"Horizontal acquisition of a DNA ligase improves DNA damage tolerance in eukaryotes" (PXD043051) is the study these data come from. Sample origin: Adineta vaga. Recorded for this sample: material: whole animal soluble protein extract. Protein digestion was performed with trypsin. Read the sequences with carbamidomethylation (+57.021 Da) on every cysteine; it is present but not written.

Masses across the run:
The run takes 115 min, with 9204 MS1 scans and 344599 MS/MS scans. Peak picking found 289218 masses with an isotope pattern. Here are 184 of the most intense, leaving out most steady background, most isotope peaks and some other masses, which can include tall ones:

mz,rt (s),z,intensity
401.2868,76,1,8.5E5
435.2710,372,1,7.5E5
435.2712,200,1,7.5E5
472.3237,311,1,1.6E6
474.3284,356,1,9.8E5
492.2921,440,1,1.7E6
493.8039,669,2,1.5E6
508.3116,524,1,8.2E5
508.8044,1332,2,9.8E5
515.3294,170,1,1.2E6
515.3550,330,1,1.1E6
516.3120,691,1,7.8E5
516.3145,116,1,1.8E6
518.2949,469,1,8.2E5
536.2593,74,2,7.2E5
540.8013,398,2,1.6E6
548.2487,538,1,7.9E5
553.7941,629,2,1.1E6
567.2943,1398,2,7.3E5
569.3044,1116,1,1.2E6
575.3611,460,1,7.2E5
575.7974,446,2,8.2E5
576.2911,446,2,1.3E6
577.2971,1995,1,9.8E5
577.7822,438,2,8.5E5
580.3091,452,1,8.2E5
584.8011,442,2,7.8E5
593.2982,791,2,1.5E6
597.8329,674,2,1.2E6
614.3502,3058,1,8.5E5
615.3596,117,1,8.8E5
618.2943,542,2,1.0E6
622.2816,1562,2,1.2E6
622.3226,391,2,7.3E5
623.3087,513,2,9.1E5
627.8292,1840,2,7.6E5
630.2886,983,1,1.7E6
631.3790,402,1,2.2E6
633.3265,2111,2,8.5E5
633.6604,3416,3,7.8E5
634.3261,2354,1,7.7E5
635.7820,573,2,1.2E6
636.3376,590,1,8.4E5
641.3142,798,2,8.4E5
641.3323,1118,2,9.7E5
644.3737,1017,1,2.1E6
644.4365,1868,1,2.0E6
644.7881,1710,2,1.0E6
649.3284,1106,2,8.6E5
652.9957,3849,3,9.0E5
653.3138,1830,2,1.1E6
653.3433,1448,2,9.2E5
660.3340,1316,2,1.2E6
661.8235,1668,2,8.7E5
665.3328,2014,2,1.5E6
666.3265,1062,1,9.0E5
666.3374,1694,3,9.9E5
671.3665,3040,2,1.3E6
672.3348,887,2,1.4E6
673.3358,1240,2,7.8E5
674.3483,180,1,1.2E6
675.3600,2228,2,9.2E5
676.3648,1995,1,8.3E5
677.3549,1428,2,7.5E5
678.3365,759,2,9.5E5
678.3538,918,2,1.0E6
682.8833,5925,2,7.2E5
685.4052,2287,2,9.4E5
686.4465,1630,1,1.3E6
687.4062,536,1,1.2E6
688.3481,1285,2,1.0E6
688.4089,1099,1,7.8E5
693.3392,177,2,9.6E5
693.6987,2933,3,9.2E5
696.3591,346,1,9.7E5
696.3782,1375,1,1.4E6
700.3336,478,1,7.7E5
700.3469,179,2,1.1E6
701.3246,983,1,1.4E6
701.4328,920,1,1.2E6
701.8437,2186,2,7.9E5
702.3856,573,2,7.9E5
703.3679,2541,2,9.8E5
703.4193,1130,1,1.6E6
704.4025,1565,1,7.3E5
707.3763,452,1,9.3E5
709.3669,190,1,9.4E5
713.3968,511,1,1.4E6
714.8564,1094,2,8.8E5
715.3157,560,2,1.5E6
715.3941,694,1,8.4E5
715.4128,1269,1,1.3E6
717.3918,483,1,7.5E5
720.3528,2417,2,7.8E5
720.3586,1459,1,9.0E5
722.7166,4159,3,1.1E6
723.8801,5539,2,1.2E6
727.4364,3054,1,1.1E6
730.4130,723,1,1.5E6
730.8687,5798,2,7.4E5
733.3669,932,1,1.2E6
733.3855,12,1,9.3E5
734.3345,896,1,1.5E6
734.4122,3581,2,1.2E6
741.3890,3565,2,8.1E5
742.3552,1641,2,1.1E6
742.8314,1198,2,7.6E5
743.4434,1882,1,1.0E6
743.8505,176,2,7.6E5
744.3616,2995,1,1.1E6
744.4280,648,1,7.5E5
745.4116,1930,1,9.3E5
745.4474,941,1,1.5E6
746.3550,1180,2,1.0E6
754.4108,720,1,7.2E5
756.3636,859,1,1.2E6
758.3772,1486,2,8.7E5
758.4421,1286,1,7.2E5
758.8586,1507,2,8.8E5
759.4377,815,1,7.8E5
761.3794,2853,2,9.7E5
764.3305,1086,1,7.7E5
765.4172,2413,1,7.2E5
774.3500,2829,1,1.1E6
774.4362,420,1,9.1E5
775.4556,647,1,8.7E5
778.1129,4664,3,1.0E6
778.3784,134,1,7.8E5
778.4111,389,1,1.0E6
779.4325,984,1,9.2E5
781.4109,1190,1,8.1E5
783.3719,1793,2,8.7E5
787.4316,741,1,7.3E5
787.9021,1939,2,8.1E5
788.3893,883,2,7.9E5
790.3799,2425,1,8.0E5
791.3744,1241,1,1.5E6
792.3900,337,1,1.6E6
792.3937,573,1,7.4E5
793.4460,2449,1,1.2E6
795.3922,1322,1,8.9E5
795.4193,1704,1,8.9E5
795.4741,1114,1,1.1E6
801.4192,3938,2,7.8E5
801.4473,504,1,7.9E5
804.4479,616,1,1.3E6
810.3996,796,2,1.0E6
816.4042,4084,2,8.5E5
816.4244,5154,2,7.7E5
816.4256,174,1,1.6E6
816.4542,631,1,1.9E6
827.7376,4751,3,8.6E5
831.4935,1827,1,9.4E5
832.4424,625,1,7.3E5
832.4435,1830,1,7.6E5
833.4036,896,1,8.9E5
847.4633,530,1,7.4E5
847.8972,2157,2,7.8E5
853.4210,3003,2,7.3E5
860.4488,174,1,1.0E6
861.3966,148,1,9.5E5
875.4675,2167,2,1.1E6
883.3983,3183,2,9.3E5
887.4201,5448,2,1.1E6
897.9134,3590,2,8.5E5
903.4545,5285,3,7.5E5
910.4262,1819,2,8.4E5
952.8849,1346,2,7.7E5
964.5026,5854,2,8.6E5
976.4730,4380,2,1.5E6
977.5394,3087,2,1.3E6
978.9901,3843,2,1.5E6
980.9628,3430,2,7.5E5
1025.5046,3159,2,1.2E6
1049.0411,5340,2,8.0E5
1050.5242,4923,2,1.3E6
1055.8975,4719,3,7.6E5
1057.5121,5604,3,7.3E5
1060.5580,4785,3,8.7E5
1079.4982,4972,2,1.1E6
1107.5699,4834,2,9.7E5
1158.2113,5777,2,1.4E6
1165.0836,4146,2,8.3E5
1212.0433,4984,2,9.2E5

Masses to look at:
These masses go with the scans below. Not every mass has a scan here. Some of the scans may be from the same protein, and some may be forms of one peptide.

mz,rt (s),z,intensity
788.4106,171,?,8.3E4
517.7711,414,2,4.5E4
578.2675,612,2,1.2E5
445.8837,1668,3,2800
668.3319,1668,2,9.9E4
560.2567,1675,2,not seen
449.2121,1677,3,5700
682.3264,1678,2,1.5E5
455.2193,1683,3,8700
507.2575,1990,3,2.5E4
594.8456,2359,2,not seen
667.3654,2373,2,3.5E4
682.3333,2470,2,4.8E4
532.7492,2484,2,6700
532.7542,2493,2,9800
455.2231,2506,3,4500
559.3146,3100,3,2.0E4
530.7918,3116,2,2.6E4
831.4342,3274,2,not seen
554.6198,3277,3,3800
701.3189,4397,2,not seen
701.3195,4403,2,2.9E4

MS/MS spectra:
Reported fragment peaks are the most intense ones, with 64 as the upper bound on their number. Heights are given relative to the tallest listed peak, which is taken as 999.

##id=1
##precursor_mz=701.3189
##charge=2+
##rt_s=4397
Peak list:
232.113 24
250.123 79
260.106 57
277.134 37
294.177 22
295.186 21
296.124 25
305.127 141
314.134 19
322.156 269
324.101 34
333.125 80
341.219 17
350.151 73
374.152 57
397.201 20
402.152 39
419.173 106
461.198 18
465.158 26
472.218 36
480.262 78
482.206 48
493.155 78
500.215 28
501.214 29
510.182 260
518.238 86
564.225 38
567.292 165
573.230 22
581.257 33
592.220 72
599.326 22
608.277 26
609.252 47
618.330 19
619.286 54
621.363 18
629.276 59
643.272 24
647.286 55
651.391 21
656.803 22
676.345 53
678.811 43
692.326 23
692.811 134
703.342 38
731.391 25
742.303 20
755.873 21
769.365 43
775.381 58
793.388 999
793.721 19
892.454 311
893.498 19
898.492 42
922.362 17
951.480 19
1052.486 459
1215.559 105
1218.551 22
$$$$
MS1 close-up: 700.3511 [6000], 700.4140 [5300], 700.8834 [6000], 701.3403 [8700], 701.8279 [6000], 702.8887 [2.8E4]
ID: WYCVPESWFK
How sure: firm, 99%
Could also be: none in contention
Source protein: ATP synthase subunit b (EDS130_LOCUS36949, A0A815M719, Adineta ricciae)
Fragment annotation: 232.113 int. CV-CO, 260.106 int. CV, 294.177 y2, 296.124 int. PES-H2O, 314.134 int. PES, 322.156 a2, 324.101 int. YC, 350.151 b2, 397.201 y6++, 480.262 y3, 500.215 int. PESW, 510.182 b3, 518.238 y8-NH3++, 567.292 y4, 581.257 a4, 608.277 y9++, 609.252 b4, 647.286 int. PESWF, 692.326 precursor-H2O++, 692.811 precursor-NH3++, 775.381 y6-H2O, 793.388 y6, 892.454 y7, 922.362 b7, 1052.486 y8, 1215.559 y9

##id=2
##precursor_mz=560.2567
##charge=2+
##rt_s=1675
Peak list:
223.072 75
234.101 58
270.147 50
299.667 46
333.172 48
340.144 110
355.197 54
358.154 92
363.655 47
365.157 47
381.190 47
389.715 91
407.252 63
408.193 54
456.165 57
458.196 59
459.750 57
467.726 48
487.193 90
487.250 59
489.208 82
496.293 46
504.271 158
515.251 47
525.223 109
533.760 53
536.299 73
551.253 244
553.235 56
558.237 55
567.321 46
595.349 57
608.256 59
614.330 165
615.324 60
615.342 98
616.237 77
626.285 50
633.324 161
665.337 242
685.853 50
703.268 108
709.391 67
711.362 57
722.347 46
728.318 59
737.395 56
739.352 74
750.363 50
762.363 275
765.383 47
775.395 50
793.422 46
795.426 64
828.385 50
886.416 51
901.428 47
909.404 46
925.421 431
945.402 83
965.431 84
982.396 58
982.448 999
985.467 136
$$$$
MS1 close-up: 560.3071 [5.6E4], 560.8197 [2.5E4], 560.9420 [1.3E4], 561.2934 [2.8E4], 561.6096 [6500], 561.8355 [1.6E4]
ID: HGYEESLER
How sure: firm, 99%
Could also be: none in contention
Source protein: ATP synthase subunit b (EDS130_LOCUS36949, A0A815M719, Adineta ricciae)
Fragment annotation: 340.144 b3-H2O, 358.154 b3, 487.193 b4, 487.250 y4-NH3, 504.271 y4, 551.253 precursor-H2O++, 616.237 b5, 633.324 y5, 703.268 b6, 762.363 y6, 925.421 y7, 945.402 b8, 965.431 y8-NH3, 982.448 y8

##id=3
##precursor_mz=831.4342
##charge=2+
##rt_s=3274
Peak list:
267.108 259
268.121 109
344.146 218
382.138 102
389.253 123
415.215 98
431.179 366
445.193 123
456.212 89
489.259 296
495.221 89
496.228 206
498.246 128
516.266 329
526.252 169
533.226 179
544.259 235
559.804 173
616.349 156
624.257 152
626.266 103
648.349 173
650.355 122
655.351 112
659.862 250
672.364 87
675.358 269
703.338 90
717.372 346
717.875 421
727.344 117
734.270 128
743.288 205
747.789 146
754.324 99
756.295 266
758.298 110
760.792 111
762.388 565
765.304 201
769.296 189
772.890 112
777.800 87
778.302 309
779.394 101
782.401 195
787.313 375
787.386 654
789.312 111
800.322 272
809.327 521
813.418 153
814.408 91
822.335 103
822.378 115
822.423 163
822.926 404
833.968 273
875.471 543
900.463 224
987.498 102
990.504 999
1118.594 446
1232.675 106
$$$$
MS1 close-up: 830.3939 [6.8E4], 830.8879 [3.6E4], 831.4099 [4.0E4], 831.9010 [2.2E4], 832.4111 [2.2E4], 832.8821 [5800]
ID: VEDSIKDLSSVQWR
How sure: firm, 99%
Could also be: none in contention
Source protein: a variant or close relative of ATP synthase subunit b (EDS130_LOCUS36949, A0A815M719, Adineta ricciae)
Fragment annotation: 344.146 b3, 431.179 b4, 445.193 int. EDSI, 489.259 y3, 516.266 a5, 526.252 b5-H2O, 544.259 b5, 559.804 y9++, 616.349 y10++, 659.862 y11++, 672.364 b6, 675.358 y5, 717.372 y12++, 717.875 y12++ 13C, 762.388 y6, 772.890 y13-H2O++, 787.386 b7, 822.423 precursor-H2O++, 822.926 precursor-NH3++, 875.471 y7, 900.463 b8, 987.498 b9, 990.504 y8, 1118.594 y9
Probably mixed in: HEDLEQQMMQTLR, charge 2, m/z 829.89; its peaks: 267.108 b2, 382.138 b3, 389.253 y3, 495.221 b4, 648.349 y5, 779.394 y6

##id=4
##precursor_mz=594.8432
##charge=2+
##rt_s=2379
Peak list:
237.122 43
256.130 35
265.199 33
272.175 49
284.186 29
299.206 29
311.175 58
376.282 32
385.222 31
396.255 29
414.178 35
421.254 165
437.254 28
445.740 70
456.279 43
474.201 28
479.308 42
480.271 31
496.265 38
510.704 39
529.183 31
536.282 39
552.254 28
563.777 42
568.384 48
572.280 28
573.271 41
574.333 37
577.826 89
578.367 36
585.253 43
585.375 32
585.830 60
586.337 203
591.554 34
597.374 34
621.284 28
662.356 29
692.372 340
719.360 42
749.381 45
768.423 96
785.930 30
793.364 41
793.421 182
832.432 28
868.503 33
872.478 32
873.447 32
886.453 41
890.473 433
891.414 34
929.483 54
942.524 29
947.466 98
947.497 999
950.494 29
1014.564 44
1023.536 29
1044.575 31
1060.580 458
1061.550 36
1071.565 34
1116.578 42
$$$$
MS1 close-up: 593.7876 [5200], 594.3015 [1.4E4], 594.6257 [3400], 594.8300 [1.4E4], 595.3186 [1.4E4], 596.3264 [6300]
ID: KLGPTVGDVFR
How sure: firm, 99%
Could also be: none in contention
Source protein: ATP synthase subunit b (EDS130_LOCUS36949, A0A815M719, Adineta ricciae)
Fragment annotation: 256.130 int. GPT, 299.206 b3, 396.255 b4, 421.254 y3, 445.740 y8++, 536.282 y4, 578.367 b6-H2O, 585.830 precursor-H2O++, 692.372 y6, 768.423 b8, 793.421 y7, 873.447 y8-NH3, 890.473 y8, 929.483 y9-H2O, 947.497 y9, 1014.564 b10, 1060.580 y10

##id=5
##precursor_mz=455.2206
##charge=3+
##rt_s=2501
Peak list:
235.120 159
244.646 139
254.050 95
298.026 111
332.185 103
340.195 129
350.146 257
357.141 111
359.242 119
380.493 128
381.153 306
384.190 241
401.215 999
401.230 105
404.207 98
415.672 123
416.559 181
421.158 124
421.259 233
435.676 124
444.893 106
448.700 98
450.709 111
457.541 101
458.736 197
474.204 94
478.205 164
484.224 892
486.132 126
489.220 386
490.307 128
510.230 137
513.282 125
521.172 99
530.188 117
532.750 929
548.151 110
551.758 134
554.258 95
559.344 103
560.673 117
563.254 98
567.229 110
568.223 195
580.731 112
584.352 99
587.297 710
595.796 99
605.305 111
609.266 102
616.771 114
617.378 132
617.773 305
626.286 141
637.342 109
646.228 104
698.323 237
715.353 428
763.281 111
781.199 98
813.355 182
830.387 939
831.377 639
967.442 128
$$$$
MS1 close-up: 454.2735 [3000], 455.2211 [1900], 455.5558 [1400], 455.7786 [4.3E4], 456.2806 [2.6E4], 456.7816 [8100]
ID: LWPHDQWPER
How sure: firm, 99%
Could also be: none in contention
Source protein: ATP synthase subunit b (EDS130_LOCUS36949, A0A815M719, Adineta ricciae)
Fragment annotation: 235.120 int. PH, 350.146 int. PHD, 381.153 int. HDQ, 384.190 y3-NH3, 401.215 y3, 478.205 int. PHDQ, 484.224 y7++, 532.750 y8++, 567.229 int. HDQW, 587.297 y4, 698.323 y5-NH3, 715.353 y5, 813.355 y6-NH3, 830.387 y6, 967.442 y7

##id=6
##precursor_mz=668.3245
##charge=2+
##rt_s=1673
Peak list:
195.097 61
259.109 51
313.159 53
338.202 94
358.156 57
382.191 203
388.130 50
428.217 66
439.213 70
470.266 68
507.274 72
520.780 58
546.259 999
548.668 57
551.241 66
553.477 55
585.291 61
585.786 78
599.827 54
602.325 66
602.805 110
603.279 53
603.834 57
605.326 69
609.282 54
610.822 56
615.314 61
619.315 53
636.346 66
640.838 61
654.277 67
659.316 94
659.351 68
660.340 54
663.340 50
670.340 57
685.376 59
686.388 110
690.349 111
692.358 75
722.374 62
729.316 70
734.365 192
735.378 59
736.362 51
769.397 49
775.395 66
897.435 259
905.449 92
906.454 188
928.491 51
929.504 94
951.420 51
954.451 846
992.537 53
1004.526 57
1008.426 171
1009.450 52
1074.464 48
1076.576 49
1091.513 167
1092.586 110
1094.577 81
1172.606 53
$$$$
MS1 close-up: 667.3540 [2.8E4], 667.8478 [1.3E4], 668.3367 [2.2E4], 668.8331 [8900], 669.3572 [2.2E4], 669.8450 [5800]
ID: MLHGYEE(me)SLSR
How sure: fair, 75%
Could also be: MLHGYEESLSR(me) - speculative, 5%
Source protein: a variant or close relative of ATP synthase subunit b (EDS130_LOCUS36949, A0A815M719, Adineta ricciae), if the peptide is right
Fragment annotation (best match): 382.191 b3, 439.213 b4, 546.259 y9++, 602.805 y10++, 605.326 y5, 659.316 precursor-H2O++, 734.365 y6, 897.435 y7, 954.451 y8, 1091.513 y9

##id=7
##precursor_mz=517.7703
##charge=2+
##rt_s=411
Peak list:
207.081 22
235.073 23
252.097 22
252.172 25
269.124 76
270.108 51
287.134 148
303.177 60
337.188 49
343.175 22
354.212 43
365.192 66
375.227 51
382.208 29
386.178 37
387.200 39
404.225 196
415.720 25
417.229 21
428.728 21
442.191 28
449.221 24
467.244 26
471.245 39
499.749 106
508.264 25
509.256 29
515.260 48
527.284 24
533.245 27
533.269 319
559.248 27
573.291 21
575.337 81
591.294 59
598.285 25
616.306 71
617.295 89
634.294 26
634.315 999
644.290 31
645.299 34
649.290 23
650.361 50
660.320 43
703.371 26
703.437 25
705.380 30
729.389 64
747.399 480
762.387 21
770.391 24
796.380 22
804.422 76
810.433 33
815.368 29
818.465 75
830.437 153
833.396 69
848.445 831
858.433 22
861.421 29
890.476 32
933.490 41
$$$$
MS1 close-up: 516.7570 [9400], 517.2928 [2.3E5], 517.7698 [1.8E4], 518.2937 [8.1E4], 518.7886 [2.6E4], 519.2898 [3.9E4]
ID: TDDKSLVEK
How sure: good, 90%
Could also be: none in contention
Source protein: a variant or close relative of ATP synthase subunit b (EDS130_LOCUS36949, A0A815M719, Adineta ricciae)
Fragment annotation: 375.227 y3, 442.191 b4-H2O, 467.244 y8++, 509.256 precursor-NH3++, 575.337 y5, 660.320 b6, 703.437 y6, 818.465 y7, 933.490 y8

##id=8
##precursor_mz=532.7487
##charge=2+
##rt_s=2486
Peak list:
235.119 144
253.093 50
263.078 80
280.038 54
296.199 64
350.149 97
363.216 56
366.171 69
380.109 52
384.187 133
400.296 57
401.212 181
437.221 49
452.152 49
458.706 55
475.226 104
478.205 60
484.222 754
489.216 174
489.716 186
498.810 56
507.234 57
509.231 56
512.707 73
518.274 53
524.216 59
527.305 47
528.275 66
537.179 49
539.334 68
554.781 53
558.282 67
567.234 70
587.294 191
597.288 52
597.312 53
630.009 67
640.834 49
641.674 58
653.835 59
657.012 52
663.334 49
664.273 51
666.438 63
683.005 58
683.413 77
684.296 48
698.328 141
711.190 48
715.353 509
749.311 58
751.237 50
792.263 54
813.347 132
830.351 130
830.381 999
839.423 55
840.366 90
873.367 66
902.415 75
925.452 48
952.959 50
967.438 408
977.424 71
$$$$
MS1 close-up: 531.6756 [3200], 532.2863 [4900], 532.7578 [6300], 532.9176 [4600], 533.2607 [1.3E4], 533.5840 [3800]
Compared with scan 5, the neutral mass is about 299.16 Da lighter. Recurring here: that scan's y3, y4, y5, y6, y7 and y7++.
ID: PHDQWPER
How sure: firm, 99%
Could also be: none in contention
Source protein: ATP synthase subunit b (EDS130_LOCUS36949, A0A815M719, Adineta ricciae)
Fragment annotation: 235.119 b2, 253.093 int. HD, 350.149 b3, 384.187 y3-NH3, 401.212 y3, 478.205 b4, 484.222 y7++, 567.234 int. HDQW, 587.294 y4, 698.328 y5-NH3, 715.353 y5, 813.347 y6-NH3, 830.381 y6, 967.438 y7

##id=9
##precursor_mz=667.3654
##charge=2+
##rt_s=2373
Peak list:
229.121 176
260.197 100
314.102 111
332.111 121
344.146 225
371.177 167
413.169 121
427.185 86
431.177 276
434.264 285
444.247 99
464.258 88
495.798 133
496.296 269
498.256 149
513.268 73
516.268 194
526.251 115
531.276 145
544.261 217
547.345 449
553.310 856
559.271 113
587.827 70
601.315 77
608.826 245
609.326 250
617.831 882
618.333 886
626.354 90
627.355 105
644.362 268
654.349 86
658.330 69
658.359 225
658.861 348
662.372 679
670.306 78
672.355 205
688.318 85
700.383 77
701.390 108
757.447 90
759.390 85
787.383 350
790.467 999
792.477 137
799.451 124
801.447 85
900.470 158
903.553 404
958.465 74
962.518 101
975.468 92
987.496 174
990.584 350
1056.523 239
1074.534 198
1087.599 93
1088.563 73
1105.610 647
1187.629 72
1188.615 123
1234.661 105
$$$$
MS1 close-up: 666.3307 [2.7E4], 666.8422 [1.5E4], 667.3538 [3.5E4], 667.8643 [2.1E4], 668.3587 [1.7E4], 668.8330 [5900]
ID: VEDSLKDLSSIK
How sure: fair, 65%
Could also be: VEDSIKDLSSIK - speculative, 35%
Source protein: a variant or close relative of ATP synthase subunit b (EDS130_LOCUS36949, A0A815M719, Adineta ricciae)
Fragment annotation (best match): 229.121 b2, 260.197 y2, 332.111 int. EDS, 344.146 b3, 413.169 b4-H2O, 431.177 b4, 434.264 y4, 444.247 int. DSLK, 495.798 y9++, 516.268 a5, 526.251 b5-H2O, 544.261 b5, 547.345 y5, 553.310 y10++, 608.826 y11-H2O++, 609.326 y11-H2O++ 13C, 617.831 y11++, 618.333 y11++ 13C, 644.362 y6-H2O, 654.349 b6-H2O, 658.359 precursor-H2O++, 658.861 precursor-H2O++ 13C, 662.372 y6, 672.355 b6, 759.390 a7, 787.383 b7, 790.467 y7, 900.470 b8, 903.553 y8, 987.496 b9, 990.584 y9, 1056.523 b10-H2O, 1074.534 b10, 1087.599 y10-H2O, 1105.610 y10, 1187.629 b11, 1234.661 y11
Probably mixed in: CPLYVVHVMSK, charge 2, m/z 666.85; its peaks: 371.177 b3, 464.258 y4, 601.315 y5, 700.383 y6, 799.451 y7, 962.518 y8

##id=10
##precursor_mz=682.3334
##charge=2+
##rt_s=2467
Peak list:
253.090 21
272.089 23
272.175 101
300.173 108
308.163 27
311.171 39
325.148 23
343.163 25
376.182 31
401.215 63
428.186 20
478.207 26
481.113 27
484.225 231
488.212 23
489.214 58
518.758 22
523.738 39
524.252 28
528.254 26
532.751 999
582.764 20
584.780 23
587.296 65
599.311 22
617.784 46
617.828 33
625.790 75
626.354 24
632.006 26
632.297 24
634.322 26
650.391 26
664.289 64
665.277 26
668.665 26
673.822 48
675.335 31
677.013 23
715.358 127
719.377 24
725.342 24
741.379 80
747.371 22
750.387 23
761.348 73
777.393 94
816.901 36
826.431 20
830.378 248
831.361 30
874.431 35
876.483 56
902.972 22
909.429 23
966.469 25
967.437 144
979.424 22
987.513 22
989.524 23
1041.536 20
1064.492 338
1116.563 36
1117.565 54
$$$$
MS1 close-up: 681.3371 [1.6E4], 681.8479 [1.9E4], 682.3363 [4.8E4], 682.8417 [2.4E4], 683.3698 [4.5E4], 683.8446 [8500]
The same neutral mass as scan 5, at another charge. The peaks in common include scan 5's y3, y4, y5, y6, y7, y7++ and y8++.
ID: LWPHDQWPER
How sure: firm, 99%
Could also be: none in contention
Source protein: ATP synthase subunit b (EDS130_LOCUS36949, A0A815M719, Adineta ricciae)
Fragment annotation: 272.175 a2, 300.173 b2, 401.215 y3, 478.207 int. PHDQ, 484.225 y7++, 532.751 y8++, 587.296 y4, 625.790 y9++, 664.289 int. PHDQW, 673.822 precursor-NH3++, 715.358 y5, 830.378 y6, 967.437 y7, 1064.492 y8

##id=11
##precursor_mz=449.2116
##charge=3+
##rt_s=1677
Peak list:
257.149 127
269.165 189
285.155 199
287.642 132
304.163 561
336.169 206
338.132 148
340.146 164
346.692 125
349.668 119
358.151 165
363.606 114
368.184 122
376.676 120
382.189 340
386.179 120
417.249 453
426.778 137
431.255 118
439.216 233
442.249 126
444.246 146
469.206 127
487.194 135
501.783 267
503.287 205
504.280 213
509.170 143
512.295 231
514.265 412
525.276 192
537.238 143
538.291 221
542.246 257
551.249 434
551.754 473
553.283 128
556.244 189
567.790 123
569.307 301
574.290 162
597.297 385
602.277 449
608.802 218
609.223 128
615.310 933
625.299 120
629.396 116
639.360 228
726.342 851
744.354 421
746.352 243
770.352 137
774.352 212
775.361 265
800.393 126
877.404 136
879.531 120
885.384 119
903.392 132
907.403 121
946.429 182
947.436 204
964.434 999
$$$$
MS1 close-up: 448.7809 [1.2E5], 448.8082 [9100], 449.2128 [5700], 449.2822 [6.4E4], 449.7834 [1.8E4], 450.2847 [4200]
ID: MLHGYEE(-h2o)SLER
How sure: good, 85%
Could also be: none in contention
Source protein: ATP synthase subunit b (EDS130_LOCUS36949, A0A815M719, Adineta ricciae)
Fragment annotation: 304.163 y2, 358.151 int. HGY, 382.189 b3, 417.249 y3, 439.216 b4, 487.194 int. HGYE, 504.280 y4, 542.246 y9-H2O++, 551.249 y9++, 551.754 y9++ 13C, 597.297 y5-H2O, 602.277 b5, 615.310 y5, 726.342 y6-H2O, 744.354 y6, 907.403 y7, 946.429 y8-H2O, 947.436 y8-H2O 13C, 964.434 y8

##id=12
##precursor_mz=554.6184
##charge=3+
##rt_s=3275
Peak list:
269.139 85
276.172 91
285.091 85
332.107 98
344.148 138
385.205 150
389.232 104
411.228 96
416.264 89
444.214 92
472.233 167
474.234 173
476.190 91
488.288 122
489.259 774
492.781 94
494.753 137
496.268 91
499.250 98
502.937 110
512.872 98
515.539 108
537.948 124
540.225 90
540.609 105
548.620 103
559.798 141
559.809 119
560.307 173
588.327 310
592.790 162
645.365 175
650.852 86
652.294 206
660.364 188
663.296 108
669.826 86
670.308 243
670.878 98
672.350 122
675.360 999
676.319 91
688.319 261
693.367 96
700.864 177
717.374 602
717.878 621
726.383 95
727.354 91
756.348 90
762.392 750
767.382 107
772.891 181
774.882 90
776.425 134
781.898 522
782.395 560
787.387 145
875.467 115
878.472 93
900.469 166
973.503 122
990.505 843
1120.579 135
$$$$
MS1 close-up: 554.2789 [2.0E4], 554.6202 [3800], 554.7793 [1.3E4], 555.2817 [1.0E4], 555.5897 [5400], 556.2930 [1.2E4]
Same neutral mass as scan 3, at another charge and at about the same time. The peaks in common include that scan's b8, y3, y5, y6, y7, y8, y9++ and y12++.
ID: VEDSIKDLSSVQWR
How sure: firm, 99%
Could also be: none in contention
Source protein: a variant or close relative of ATP synthase subunit b (EDS130_LOCUS36949, A0A815M719, Adineta ricciae)
Fragment annotation: 344.148 b3, 472.233 y3-NH3, 489.259 y3, 548.620 precursor-H2O+++, 559.798 y9++, 588.327 y4, 650.852 y11-H2O++, 675.360 y5, 717.374 y12++, 717.878 y12++ 13C, 762.392 y6, 772.891 y13-H2O++, 781.898 y13++, 782.395 y13++ 13C, 787.387 b7, 875.467 y7, 900.469 b8, 990.505 y8

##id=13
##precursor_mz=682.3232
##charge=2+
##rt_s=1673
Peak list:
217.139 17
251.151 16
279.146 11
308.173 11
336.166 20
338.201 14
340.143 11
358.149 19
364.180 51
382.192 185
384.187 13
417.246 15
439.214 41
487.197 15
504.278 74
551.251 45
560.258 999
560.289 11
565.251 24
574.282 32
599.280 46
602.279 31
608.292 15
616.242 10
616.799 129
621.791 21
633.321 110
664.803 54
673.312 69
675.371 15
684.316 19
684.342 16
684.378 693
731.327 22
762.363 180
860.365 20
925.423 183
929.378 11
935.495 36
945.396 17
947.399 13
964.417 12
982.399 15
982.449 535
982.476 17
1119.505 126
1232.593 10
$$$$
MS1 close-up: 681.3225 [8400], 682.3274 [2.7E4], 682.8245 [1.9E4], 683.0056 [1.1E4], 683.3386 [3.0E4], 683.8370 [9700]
Compared with scan 11, this peptide measures about 18.02 Da heavier. The peaks in common include scan 11's b3, b4, b5, y3 and y4. Moved by the same mass, divided by the ion's charge: that scan's y5 to 633.321, y6 to 762.363, y7 to 925.423, y8 to 982.449, y9++ to 560.258.
ID: MLHGYEESLER
How sure: firm, 99%
Could also be: none in contention
Source protein: ATP synthase subunit b (EDS130_LOCUS36949, A0A815M719, Adineta ricciae)
Fragment annotation: 217.139 a2, 251.151 int. LH, 308.173 int. LHG, 358.149 int. HGY, 364.180 b3-H2O, 382.192 b3, 417.246 y3, 439.214 b4, 487.197 int. HGYE, 504.278 y4, 551.251 y9-H2O++, 560.258 y9++, 574.282 a5, 602.279 b5, 608.292 y10-NH3++, 616.799 y10++, 633.321 y5, 673.312 precursor-H2O++, 731.327 b6, 762.363 y6, 860.365 b7, 925.423 y7, 929.378 b8-H2O, 947.399 b8, 982.449 y8, 1119.505 y9, 1232.593 y10

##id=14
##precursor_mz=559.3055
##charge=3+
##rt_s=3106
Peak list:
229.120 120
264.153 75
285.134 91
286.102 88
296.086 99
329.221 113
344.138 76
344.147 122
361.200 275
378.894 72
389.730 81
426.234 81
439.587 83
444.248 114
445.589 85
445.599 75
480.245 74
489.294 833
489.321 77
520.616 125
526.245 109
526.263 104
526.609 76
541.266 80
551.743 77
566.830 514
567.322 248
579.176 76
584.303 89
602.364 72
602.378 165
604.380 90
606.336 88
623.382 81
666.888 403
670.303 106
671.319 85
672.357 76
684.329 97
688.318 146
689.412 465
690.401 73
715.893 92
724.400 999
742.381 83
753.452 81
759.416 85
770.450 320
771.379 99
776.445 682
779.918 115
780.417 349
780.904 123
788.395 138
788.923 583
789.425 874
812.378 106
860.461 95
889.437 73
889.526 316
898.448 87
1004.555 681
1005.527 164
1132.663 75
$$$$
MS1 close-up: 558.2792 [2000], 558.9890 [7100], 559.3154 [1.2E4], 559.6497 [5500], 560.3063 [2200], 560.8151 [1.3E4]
ID: VEDSLKDLSSIKWR
How sure: fair, 65%
Could also be: VEDSIKDLSSIKWR - speculative, 35%
Source protein: a variant or close relative of ATP synthase subunit b (EDS130_LOCUS36949, A0A815M719, Adineta ricciae)
Fragment annotation (best match): 229.120 b2, 329.221 int. SLK, 344.147 b3, 361.200 y2, 444.248 int. DSLK, 489.294 y3, 566.830 y9++, 602.378 y4, 666.888 y11++, 672.357 b6, 689.412 y5, 715.893 y12-NH3++, 724.400 y12++, 759.416 y6-NH3, 776.445 y6, 779.918 y13-H2O++, 780.417 y13-NH3++, 788.923 y13++, 789.425 y13++ 13C, 889.526 y7, 1004.555 y8, 1132.663 y9

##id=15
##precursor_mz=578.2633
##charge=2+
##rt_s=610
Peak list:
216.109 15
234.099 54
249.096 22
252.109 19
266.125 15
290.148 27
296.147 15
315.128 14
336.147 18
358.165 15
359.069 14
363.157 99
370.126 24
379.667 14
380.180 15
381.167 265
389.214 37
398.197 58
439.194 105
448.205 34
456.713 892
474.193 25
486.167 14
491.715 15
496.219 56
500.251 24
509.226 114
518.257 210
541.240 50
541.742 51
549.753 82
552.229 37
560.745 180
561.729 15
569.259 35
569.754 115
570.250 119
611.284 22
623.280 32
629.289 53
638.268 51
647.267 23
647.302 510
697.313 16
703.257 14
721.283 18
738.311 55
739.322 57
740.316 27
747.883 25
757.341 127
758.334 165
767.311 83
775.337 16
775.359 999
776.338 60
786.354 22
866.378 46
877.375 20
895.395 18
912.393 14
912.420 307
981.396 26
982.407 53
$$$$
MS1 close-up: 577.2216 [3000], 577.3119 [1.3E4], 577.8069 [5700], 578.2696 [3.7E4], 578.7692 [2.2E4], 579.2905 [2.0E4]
ID: GWHQEEVDR
How sure: firm, 99%
Could also be: none in contention
Source protein: ATP synthase subunit b (EDS130_LOCUS36949, A0A815M719, Adineta ricciae)
Fragment annotation: 266.125 int. HQ, 290.148 y2, 363.157 b3-H2O, 379.667 y6-NH3++, 381.167 b3, 389.214 y3, 456.713 y7++, 500.251 y4-H2O, 509.226 b4, 518.257 y4, 541.240 y8-NH3++, 541.742 y8-NH3++ 13C, 549.753 y8++, 569.259 precursor-H2O++, 569.754 precursor-NH3++, 629.289 y5-H2O, 638.268 b5, 647.302 y5, 757.341 y6-H2O, 758.334 y6-NH3, 767.311 b6, 775.359 y6, 866.378 b7, 895.395 y7-NH3, 912.420 y7

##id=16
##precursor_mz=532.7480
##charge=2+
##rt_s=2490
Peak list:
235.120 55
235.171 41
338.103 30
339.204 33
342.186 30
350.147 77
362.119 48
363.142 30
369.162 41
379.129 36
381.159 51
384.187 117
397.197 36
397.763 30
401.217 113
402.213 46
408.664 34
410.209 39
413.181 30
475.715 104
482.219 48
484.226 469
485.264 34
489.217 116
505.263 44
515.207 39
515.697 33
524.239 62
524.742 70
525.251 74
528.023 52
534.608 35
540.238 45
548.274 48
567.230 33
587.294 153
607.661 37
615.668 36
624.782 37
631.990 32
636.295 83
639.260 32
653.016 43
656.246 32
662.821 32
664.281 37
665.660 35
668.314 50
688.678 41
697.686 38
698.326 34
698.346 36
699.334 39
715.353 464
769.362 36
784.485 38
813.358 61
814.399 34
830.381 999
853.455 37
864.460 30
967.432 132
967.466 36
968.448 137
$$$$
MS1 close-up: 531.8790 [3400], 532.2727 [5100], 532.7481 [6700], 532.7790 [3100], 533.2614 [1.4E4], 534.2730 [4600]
Same precursor as scan 8 and at about the same time. Shared peaks include scan 8's b2, b3, y3, y4, y5, y6, y7 and y7++.
ID: PHDQWPER
How sure: firm, 99%
Could also be: none in contention
Source protein: ATP synthase subunit b (EDS130_LOCUS36949, A0A815M719, Adineta ricciae)
Fragment annotation: 235.120 b2, 350.147 b3, 384.187 y3-NH3, 401.217 y3, 413.181 int. WPE, 475.715 y7-NH3++, 484.226 y7++, 524.239 precursor-NH3++, 524.742 precursor-NH3++ 13C, 567.230 int. HDQW, 587.294 y4, 636.295 a5, 664.281 b5, 698.326 y5-NH3, 715.353 y5, 813.358 y6-NH3, 830.381 y6, 967.432 y7

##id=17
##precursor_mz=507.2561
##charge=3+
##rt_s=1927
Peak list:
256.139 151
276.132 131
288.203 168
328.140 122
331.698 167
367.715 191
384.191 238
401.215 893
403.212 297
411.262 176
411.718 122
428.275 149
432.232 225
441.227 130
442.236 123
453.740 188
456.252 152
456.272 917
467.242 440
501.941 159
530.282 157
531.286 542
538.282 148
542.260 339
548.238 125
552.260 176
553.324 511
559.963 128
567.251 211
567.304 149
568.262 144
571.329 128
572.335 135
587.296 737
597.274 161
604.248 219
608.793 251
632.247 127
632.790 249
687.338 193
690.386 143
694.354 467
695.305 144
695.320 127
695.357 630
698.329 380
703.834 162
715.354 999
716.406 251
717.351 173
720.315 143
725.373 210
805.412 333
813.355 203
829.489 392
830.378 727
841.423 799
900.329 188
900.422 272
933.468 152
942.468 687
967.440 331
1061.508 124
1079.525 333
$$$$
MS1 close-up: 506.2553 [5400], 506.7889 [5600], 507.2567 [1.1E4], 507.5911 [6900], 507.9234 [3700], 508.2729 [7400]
Compared with scan 10, this peptide measures about 156.09 Da heavier. The peaks in common include that scan's y3, y4, y5, y6 and y7. Moved by the same mass: that scan's b2 to 456.272 (b3 here).
ID: RLWPHDQWPER
How sure: firm, 99%
Could also be: none in contention
Source protein: ATP synthase subunit b (EDS130_LOCUS36949, A0A815M719, Adineta ricciae)
Fragment annotation: 384.191 y3-NH3, 401.215 y3, 403.212 b6++, 428.275 a3, 456.272 b3, 467.242 b7++, 553.324 b4, 587.296 y4, 690.386 b5, 698.329 y5-NH3, 715.354 y5, 805.412 b6, 813.355 y6-NH3, 830.378 y6, 933.468 b7, 967.440 y7

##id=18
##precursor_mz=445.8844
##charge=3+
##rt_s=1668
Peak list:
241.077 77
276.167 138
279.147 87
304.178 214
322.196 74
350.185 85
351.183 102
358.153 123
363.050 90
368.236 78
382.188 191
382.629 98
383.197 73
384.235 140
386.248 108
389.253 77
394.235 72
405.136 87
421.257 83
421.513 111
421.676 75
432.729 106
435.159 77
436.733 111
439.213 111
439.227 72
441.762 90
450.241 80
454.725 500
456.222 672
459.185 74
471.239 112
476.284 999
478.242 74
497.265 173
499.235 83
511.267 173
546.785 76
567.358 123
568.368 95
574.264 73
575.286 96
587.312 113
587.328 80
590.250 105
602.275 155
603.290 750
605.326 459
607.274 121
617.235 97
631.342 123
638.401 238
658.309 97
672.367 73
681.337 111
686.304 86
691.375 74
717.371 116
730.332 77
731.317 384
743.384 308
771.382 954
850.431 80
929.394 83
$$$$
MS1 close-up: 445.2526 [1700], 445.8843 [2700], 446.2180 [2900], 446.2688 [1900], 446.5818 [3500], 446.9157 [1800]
ID: MLHGYEESLSR(me)
How sure: good, 90%
Could also be: none in contention
Source protein: a variant or close relative of ATP synthase subunit b (EDS130_LOCUS36949, A0A815M719, Adineta ricciae)
Fragment annotation: 276.167 y2, 358.153 int. HGY, 382.188 b3, 389.253 y3, 421.676 b7-H2O++, 439.213 b4, 471.239 int. LHGY, 476.284 y4, 574.264 b10++, 587.312 y5-H2O, 602.275 b5, 605.326 y5, 731.317 b6, 929.394 b8-H2O

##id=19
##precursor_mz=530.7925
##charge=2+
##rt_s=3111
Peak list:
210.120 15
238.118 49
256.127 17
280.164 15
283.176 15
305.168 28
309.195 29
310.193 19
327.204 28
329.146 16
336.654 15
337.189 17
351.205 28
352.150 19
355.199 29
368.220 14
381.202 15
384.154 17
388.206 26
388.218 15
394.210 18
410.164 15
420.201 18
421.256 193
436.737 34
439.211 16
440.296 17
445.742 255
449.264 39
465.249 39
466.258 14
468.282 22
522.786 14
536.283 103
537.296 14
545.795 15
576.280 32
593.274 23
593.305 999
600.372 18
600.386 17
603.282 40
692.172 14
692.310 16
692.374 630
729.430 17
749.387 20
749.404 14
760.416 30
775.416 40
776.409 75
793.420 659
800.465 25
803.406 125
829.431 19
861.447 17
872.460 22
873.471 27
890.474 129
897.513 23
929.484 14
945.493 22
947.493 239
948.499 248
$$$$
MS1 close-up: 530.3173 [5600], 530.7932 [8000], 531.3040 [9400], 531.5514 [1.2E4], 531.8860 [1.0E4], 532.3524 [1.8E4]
Relative to scan 4, this peptide measures about 128.10 Da lighter. Recurring here: that scan's y3, y4, y6, y7, y8, y8++ and y9.
ID: LGPTVGDVFR
How sure: firm, 99%
Could also be: none in contention
Source protein: ATP synthase subunit b (EDS130_LOCUS36949, A0A815M719, Adineta ricciae)
Fragment annotation: 238.118 int. GPT-H2O, 256.127 int. GPT, 351.205 b4-H2O, 355.199 int. GPTV, 388.206 y7-H2O++, 421.256 y3, 436.737 y8-H2O++, 445.742 y8++, 465.249 y9-H2O++, 468.282 b5, 536.283 y4, 576.280 y5-NH3, 593.305 y5, 692.374 y6, 775.416 y7-H2O, 793.420 y7, 872.460 y8-H2O, 890.474 y8, 929.484 y9-H2O, 947.493 y9, 948.499 y9 13C

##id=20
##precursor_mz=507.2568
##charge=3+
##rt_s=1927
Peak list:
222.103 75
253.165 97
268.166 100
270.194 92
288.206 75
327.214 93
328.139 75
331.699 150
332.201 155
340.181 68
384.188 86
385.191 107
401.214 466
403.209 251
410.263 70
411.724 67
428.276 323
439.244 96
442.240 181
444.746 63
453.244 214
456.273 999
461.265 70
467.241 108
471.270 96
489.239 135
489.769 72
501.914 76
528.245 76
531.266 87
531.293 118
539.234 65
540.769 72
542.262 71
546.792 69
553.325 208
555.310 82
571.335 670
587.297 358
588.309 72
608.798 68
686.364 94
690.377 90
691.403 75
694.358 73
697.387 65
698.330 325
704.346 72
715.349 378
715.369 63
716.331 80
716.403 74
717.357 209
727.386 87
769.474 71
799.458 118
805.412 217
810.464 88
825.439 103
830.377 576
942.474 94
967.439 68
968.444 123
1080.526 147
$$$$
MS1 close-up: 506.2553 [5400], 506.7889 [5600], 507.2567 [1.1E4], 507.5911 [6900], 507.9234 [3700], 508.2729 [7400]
Same precursor as scan 17 and at about the same time. Recurring here: that scan's b6, b6++, b7++, y3, y4, y5, y6 and y7.
ID: RLWPHDQWPER
How sure: firm, 99%
Could also be: none in contention
Source protein: ATP synthase subunit b (EDS130_LOCUS36949, A0A815M719, Adineta ricciae)
Fragment annotation: 253.165 b2-NH3, 270.194 b2, 384.188 y3-NH3, 401.214 y3, 403.209 b6++, 428.276 a3, 439.244 b3-NH3, 456.273 b3, 467.241 b7++, 553.325 b4, 587.297 y4, 608.798 b9++, 690.377 b5, 698.330 y5-NH3, 715.349 y5, 805.412 b6, 830.377 y6, 967.439 y7

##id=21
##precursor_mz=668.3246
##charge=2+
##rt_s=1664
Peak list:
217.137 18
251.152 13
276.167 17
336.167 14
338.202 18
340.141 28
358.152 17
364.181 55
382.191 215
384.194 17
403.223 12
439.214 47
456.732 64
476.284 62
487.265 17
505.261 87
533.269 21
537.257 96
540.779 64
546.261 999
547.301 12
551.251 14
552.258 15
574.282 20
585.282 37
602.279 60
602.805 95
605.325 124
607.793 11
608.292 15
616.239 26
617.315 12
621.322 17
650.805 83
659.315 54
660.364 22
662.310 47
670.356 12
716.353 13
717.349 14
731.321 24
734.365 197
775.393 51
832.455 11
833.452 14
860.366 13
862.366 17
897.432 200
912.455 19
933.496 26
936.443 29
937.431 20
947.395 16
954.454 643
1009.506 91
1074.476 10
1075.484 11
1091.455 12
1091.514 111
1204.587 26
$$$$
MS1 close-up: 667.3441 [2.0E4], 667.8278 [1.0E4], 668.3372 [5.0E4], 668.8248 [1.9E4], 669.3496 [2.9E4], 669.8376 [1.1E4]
Same neutral mass as scan 18, in a different charge state and at about the same time. Shared peaks include that scan's b3, b4, b5, b6, y2, y4 and y5.
ID: MLHGYEESLSR(me)
How sure: good, 85%
Could also be: none in contention
Source protein: a variant or close relative of ATP synthase subunit b (EDS130_LOCUS36949, A0A815M719, Adineta ricciae)
Fragment annotation: 217.137 a2, 251.152 int. LH, 276.167 y2, 358.152 int. HGY, 364.181 b3-H2O, 382.191 b3, 439.214 b4, 476.284 y4, 537.257 y9-H2O++, 546.261 y9++, 574.282 a5, 602.279 b5, 602.805 y10++, 605.325 y5, 659.315 precursor-H2O++, 716.353 y6-H2O, 717.349 y6-NH3, 731.321 b6, 734.365 y6, 860.366 b7, 897.432 y7, 936.443 y8-H2O, 937.431 y8-NH3, 947.395 b8, 954.454 y8, 1091.514 y9, 1204.587 y10

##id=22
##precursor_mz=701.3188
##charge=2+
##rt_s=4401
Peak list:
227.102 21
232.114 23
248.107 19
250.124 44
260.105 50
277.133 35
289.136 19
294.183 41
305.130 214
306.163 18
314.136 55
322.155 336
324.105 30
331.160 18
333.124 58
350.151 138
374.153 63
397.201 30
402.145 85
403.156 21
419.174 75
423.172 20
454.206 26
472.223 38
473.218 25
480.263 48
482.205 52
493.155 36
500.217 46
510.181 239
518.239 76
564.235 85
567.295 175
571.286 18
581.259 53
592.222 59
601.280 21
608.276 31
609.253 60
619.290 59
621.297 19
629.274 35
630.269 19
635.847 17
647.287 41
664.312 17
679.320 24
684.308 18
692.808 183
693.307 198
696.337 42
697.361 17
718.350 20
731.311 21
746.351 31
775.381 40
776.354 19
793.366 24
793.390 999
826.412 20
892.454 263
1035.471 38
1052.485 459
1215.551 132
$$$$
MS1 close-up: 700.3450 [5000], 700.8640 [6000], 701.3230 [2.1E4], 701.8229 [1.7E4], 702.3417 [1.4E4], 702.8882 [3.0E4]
Same precursor as scan 1 and at about the same time. The peaks in common include scan 1's y3, y4, y6, y6++, y7, y8, y9 and y9++.
ID: WYCVPESWFK
How sure: firm, 99%
Could also be: none in contention
Source protein: ATP synthase subunit b (EDS130_LOCUS36949, A0A815M719, Adineta ricciae)
Fragment annotation: 227.102 int. PE, 232.114 int. CV-CO, 260.105 int. CV, 294.183 y2, 314.136 int. PES, 322.155 a2, 324.105 int. YC, 350.151 b2, 397.201 y6++, 423.172 int. YCV, 480.263 y3, 500.217 int. PESW, 510.181 b3, 518.239 y8-NH3++, 567.295 y4, 581.259 a4, 608.276 y9++, 609.253 b4, 647.287 int. PESWF, 679.320 y5-NH3, 692.808 precursor-NH3++, 693.307 precursor-NH3++ 13C, 696.337 y5, 775.381 y6-H2O, 776.354 y6-NH3, 793.390 y6, 892.454 y7, 1035.471 y8-NH3, 1052.485 y8, 1215.551 y9

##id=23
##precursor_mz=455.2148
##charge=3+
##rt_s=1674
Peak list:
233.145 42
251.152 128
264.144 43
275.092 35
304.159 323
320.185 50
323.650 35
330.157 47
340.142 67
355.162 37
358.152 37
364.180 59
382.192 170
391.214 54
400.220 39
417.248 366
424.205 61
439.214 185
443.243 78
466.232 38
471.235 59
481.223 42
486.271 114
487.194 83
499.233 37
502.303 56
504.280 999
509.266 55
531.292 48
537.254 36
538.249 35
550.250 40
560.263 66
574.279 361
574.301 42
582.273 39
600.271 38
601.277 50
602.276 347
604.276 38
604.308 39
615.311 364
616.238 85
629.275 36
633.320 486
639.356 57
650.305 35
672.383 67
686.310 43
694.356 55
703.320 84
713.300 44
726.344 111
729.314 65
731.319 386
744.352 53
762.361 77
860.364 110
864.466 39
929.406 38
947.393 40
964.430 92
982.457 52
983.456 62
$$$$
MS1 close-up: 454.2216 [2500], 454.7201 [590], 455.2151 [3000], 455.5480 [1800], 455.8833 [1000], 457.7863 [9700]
The same neutral mass as scan 13, at another charge and at about the same time. The peaks in common include that scan's b7, b8, y3, y4, y5, y6, y8 and y9++.
ID: MLHGYEESLER
How sure: firm, 99%
Could also be: none in contention
Source protein: ATP synthase subunit b (EDS130_LOCUS36949, A0A815M719, Adineta ricciae)
Fragment annotation: 251.152 int. LH, 304.159 y2, 358.152 int. HGY, 364.180 b3-H2O, 382.192 b3, 400.220 y3-NH3, 417.248 y3, 439.214 b4, 471.235 int. LHGY, 486.271 y4-H2O, 487.194 int. HGYE, 504.280 y4, 560.263 y9++, 574.279 a5, 602.276 b5, 615.311 y5-H2O, 633.320 y5, 703.320 a6, 713.300 b6-H2O, 731.319 b6, 744.352 y6-H2O, 762.361 y6, 860.364 b7, 947.393 b8, 964.430 y8-H2O, 982.457 y8, 983.456 y8 13C

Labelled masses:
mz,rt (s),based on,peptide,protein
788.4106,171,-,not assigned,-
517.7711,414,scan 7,TDDKSLVEK,a variant or close relative of ATP synthase subunit b (A0A815M719)
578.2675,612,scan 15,GWHQEEVDR,ATP synthase subunit b (A0A815M719)
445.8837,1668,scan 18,MLHGYEESLSR(me),a variant or close relative of ATP synthase subunit b (A0A815M719)
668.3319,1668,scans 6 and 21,MLHGYEESLSR(me),a variant or close relative of ATP synthase subunit b (A0A815M719)
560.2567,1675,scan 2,HGYEESLER,ATP synthase subunit b (A0A815M719)
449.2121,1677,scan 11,MLHGYEE(-h2o)SLER,ATP synthase subunit b (A0A815M719)
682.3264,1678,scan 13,MLHGYEESLER,ATP synthase subunit b (A0A815M719)
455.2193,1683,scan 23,MLHGYEESLER,ATP synthase subunit b (A0A815M719)
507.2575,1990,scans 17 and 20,RLWPHDQWPER,ATP synthase subunit b (A0A815M719)
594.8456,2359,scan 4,KLGPTVGDVFR,ATP synthase subunit b (A0A815M719)
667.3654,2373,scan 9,VEDSLKDLSSIK (I or L uncertain),a variant or close relative of ATP synthase subunit b (A0A815M719)
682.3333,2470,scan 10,LWPHDQWPER,ATP synthase subunit b (A0A815M719)
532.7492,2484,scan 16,PHDQWPER,ATP synthase subunit b (A0A815M719)
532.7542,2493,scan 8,PHDQWPER,ATP synthase subunit b (A0A815M719)
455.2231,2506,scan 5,LWPHDQWPER,ATP synthase subunit b (A0A815M719)
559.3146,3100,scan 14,VEDSLKDLSSIKWR (I or L uncertain),a variant or close relative of ATP synthase subunit b (A0A815M719)
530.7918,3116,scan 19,LGPTVGDVFR,ATP synthase subunit b (A0A815M719)
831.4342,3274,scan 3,VEDSIKDLSSVQWR,a variant or close relative of ATP synthase subunit b (A0A815M719)
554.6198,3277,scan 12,VEDSIKDLSSVQWR,a variant or close relative of ATP synthase subunit b (A0A815M719)
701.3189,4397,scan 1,WYCVPESWFK,ATP synthase subunit b (A0A815M719)
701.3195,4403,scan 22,WYCVPESWFK,ATP synthase subunit b (A0A815M719)

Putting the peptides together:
- Scans 1, 2, 3, 4, 5, 7, 8, 9, 10, 11, 12, 13, 14, 15, 16, 17, 18, 19, 20, 21, 22 and 23: 14 peptides of ATP synthase subunit b (EDS130_LOCUS36949, A0A815M719, Adineta ricciae) or of its close relatives. Scan 6 may belong here too.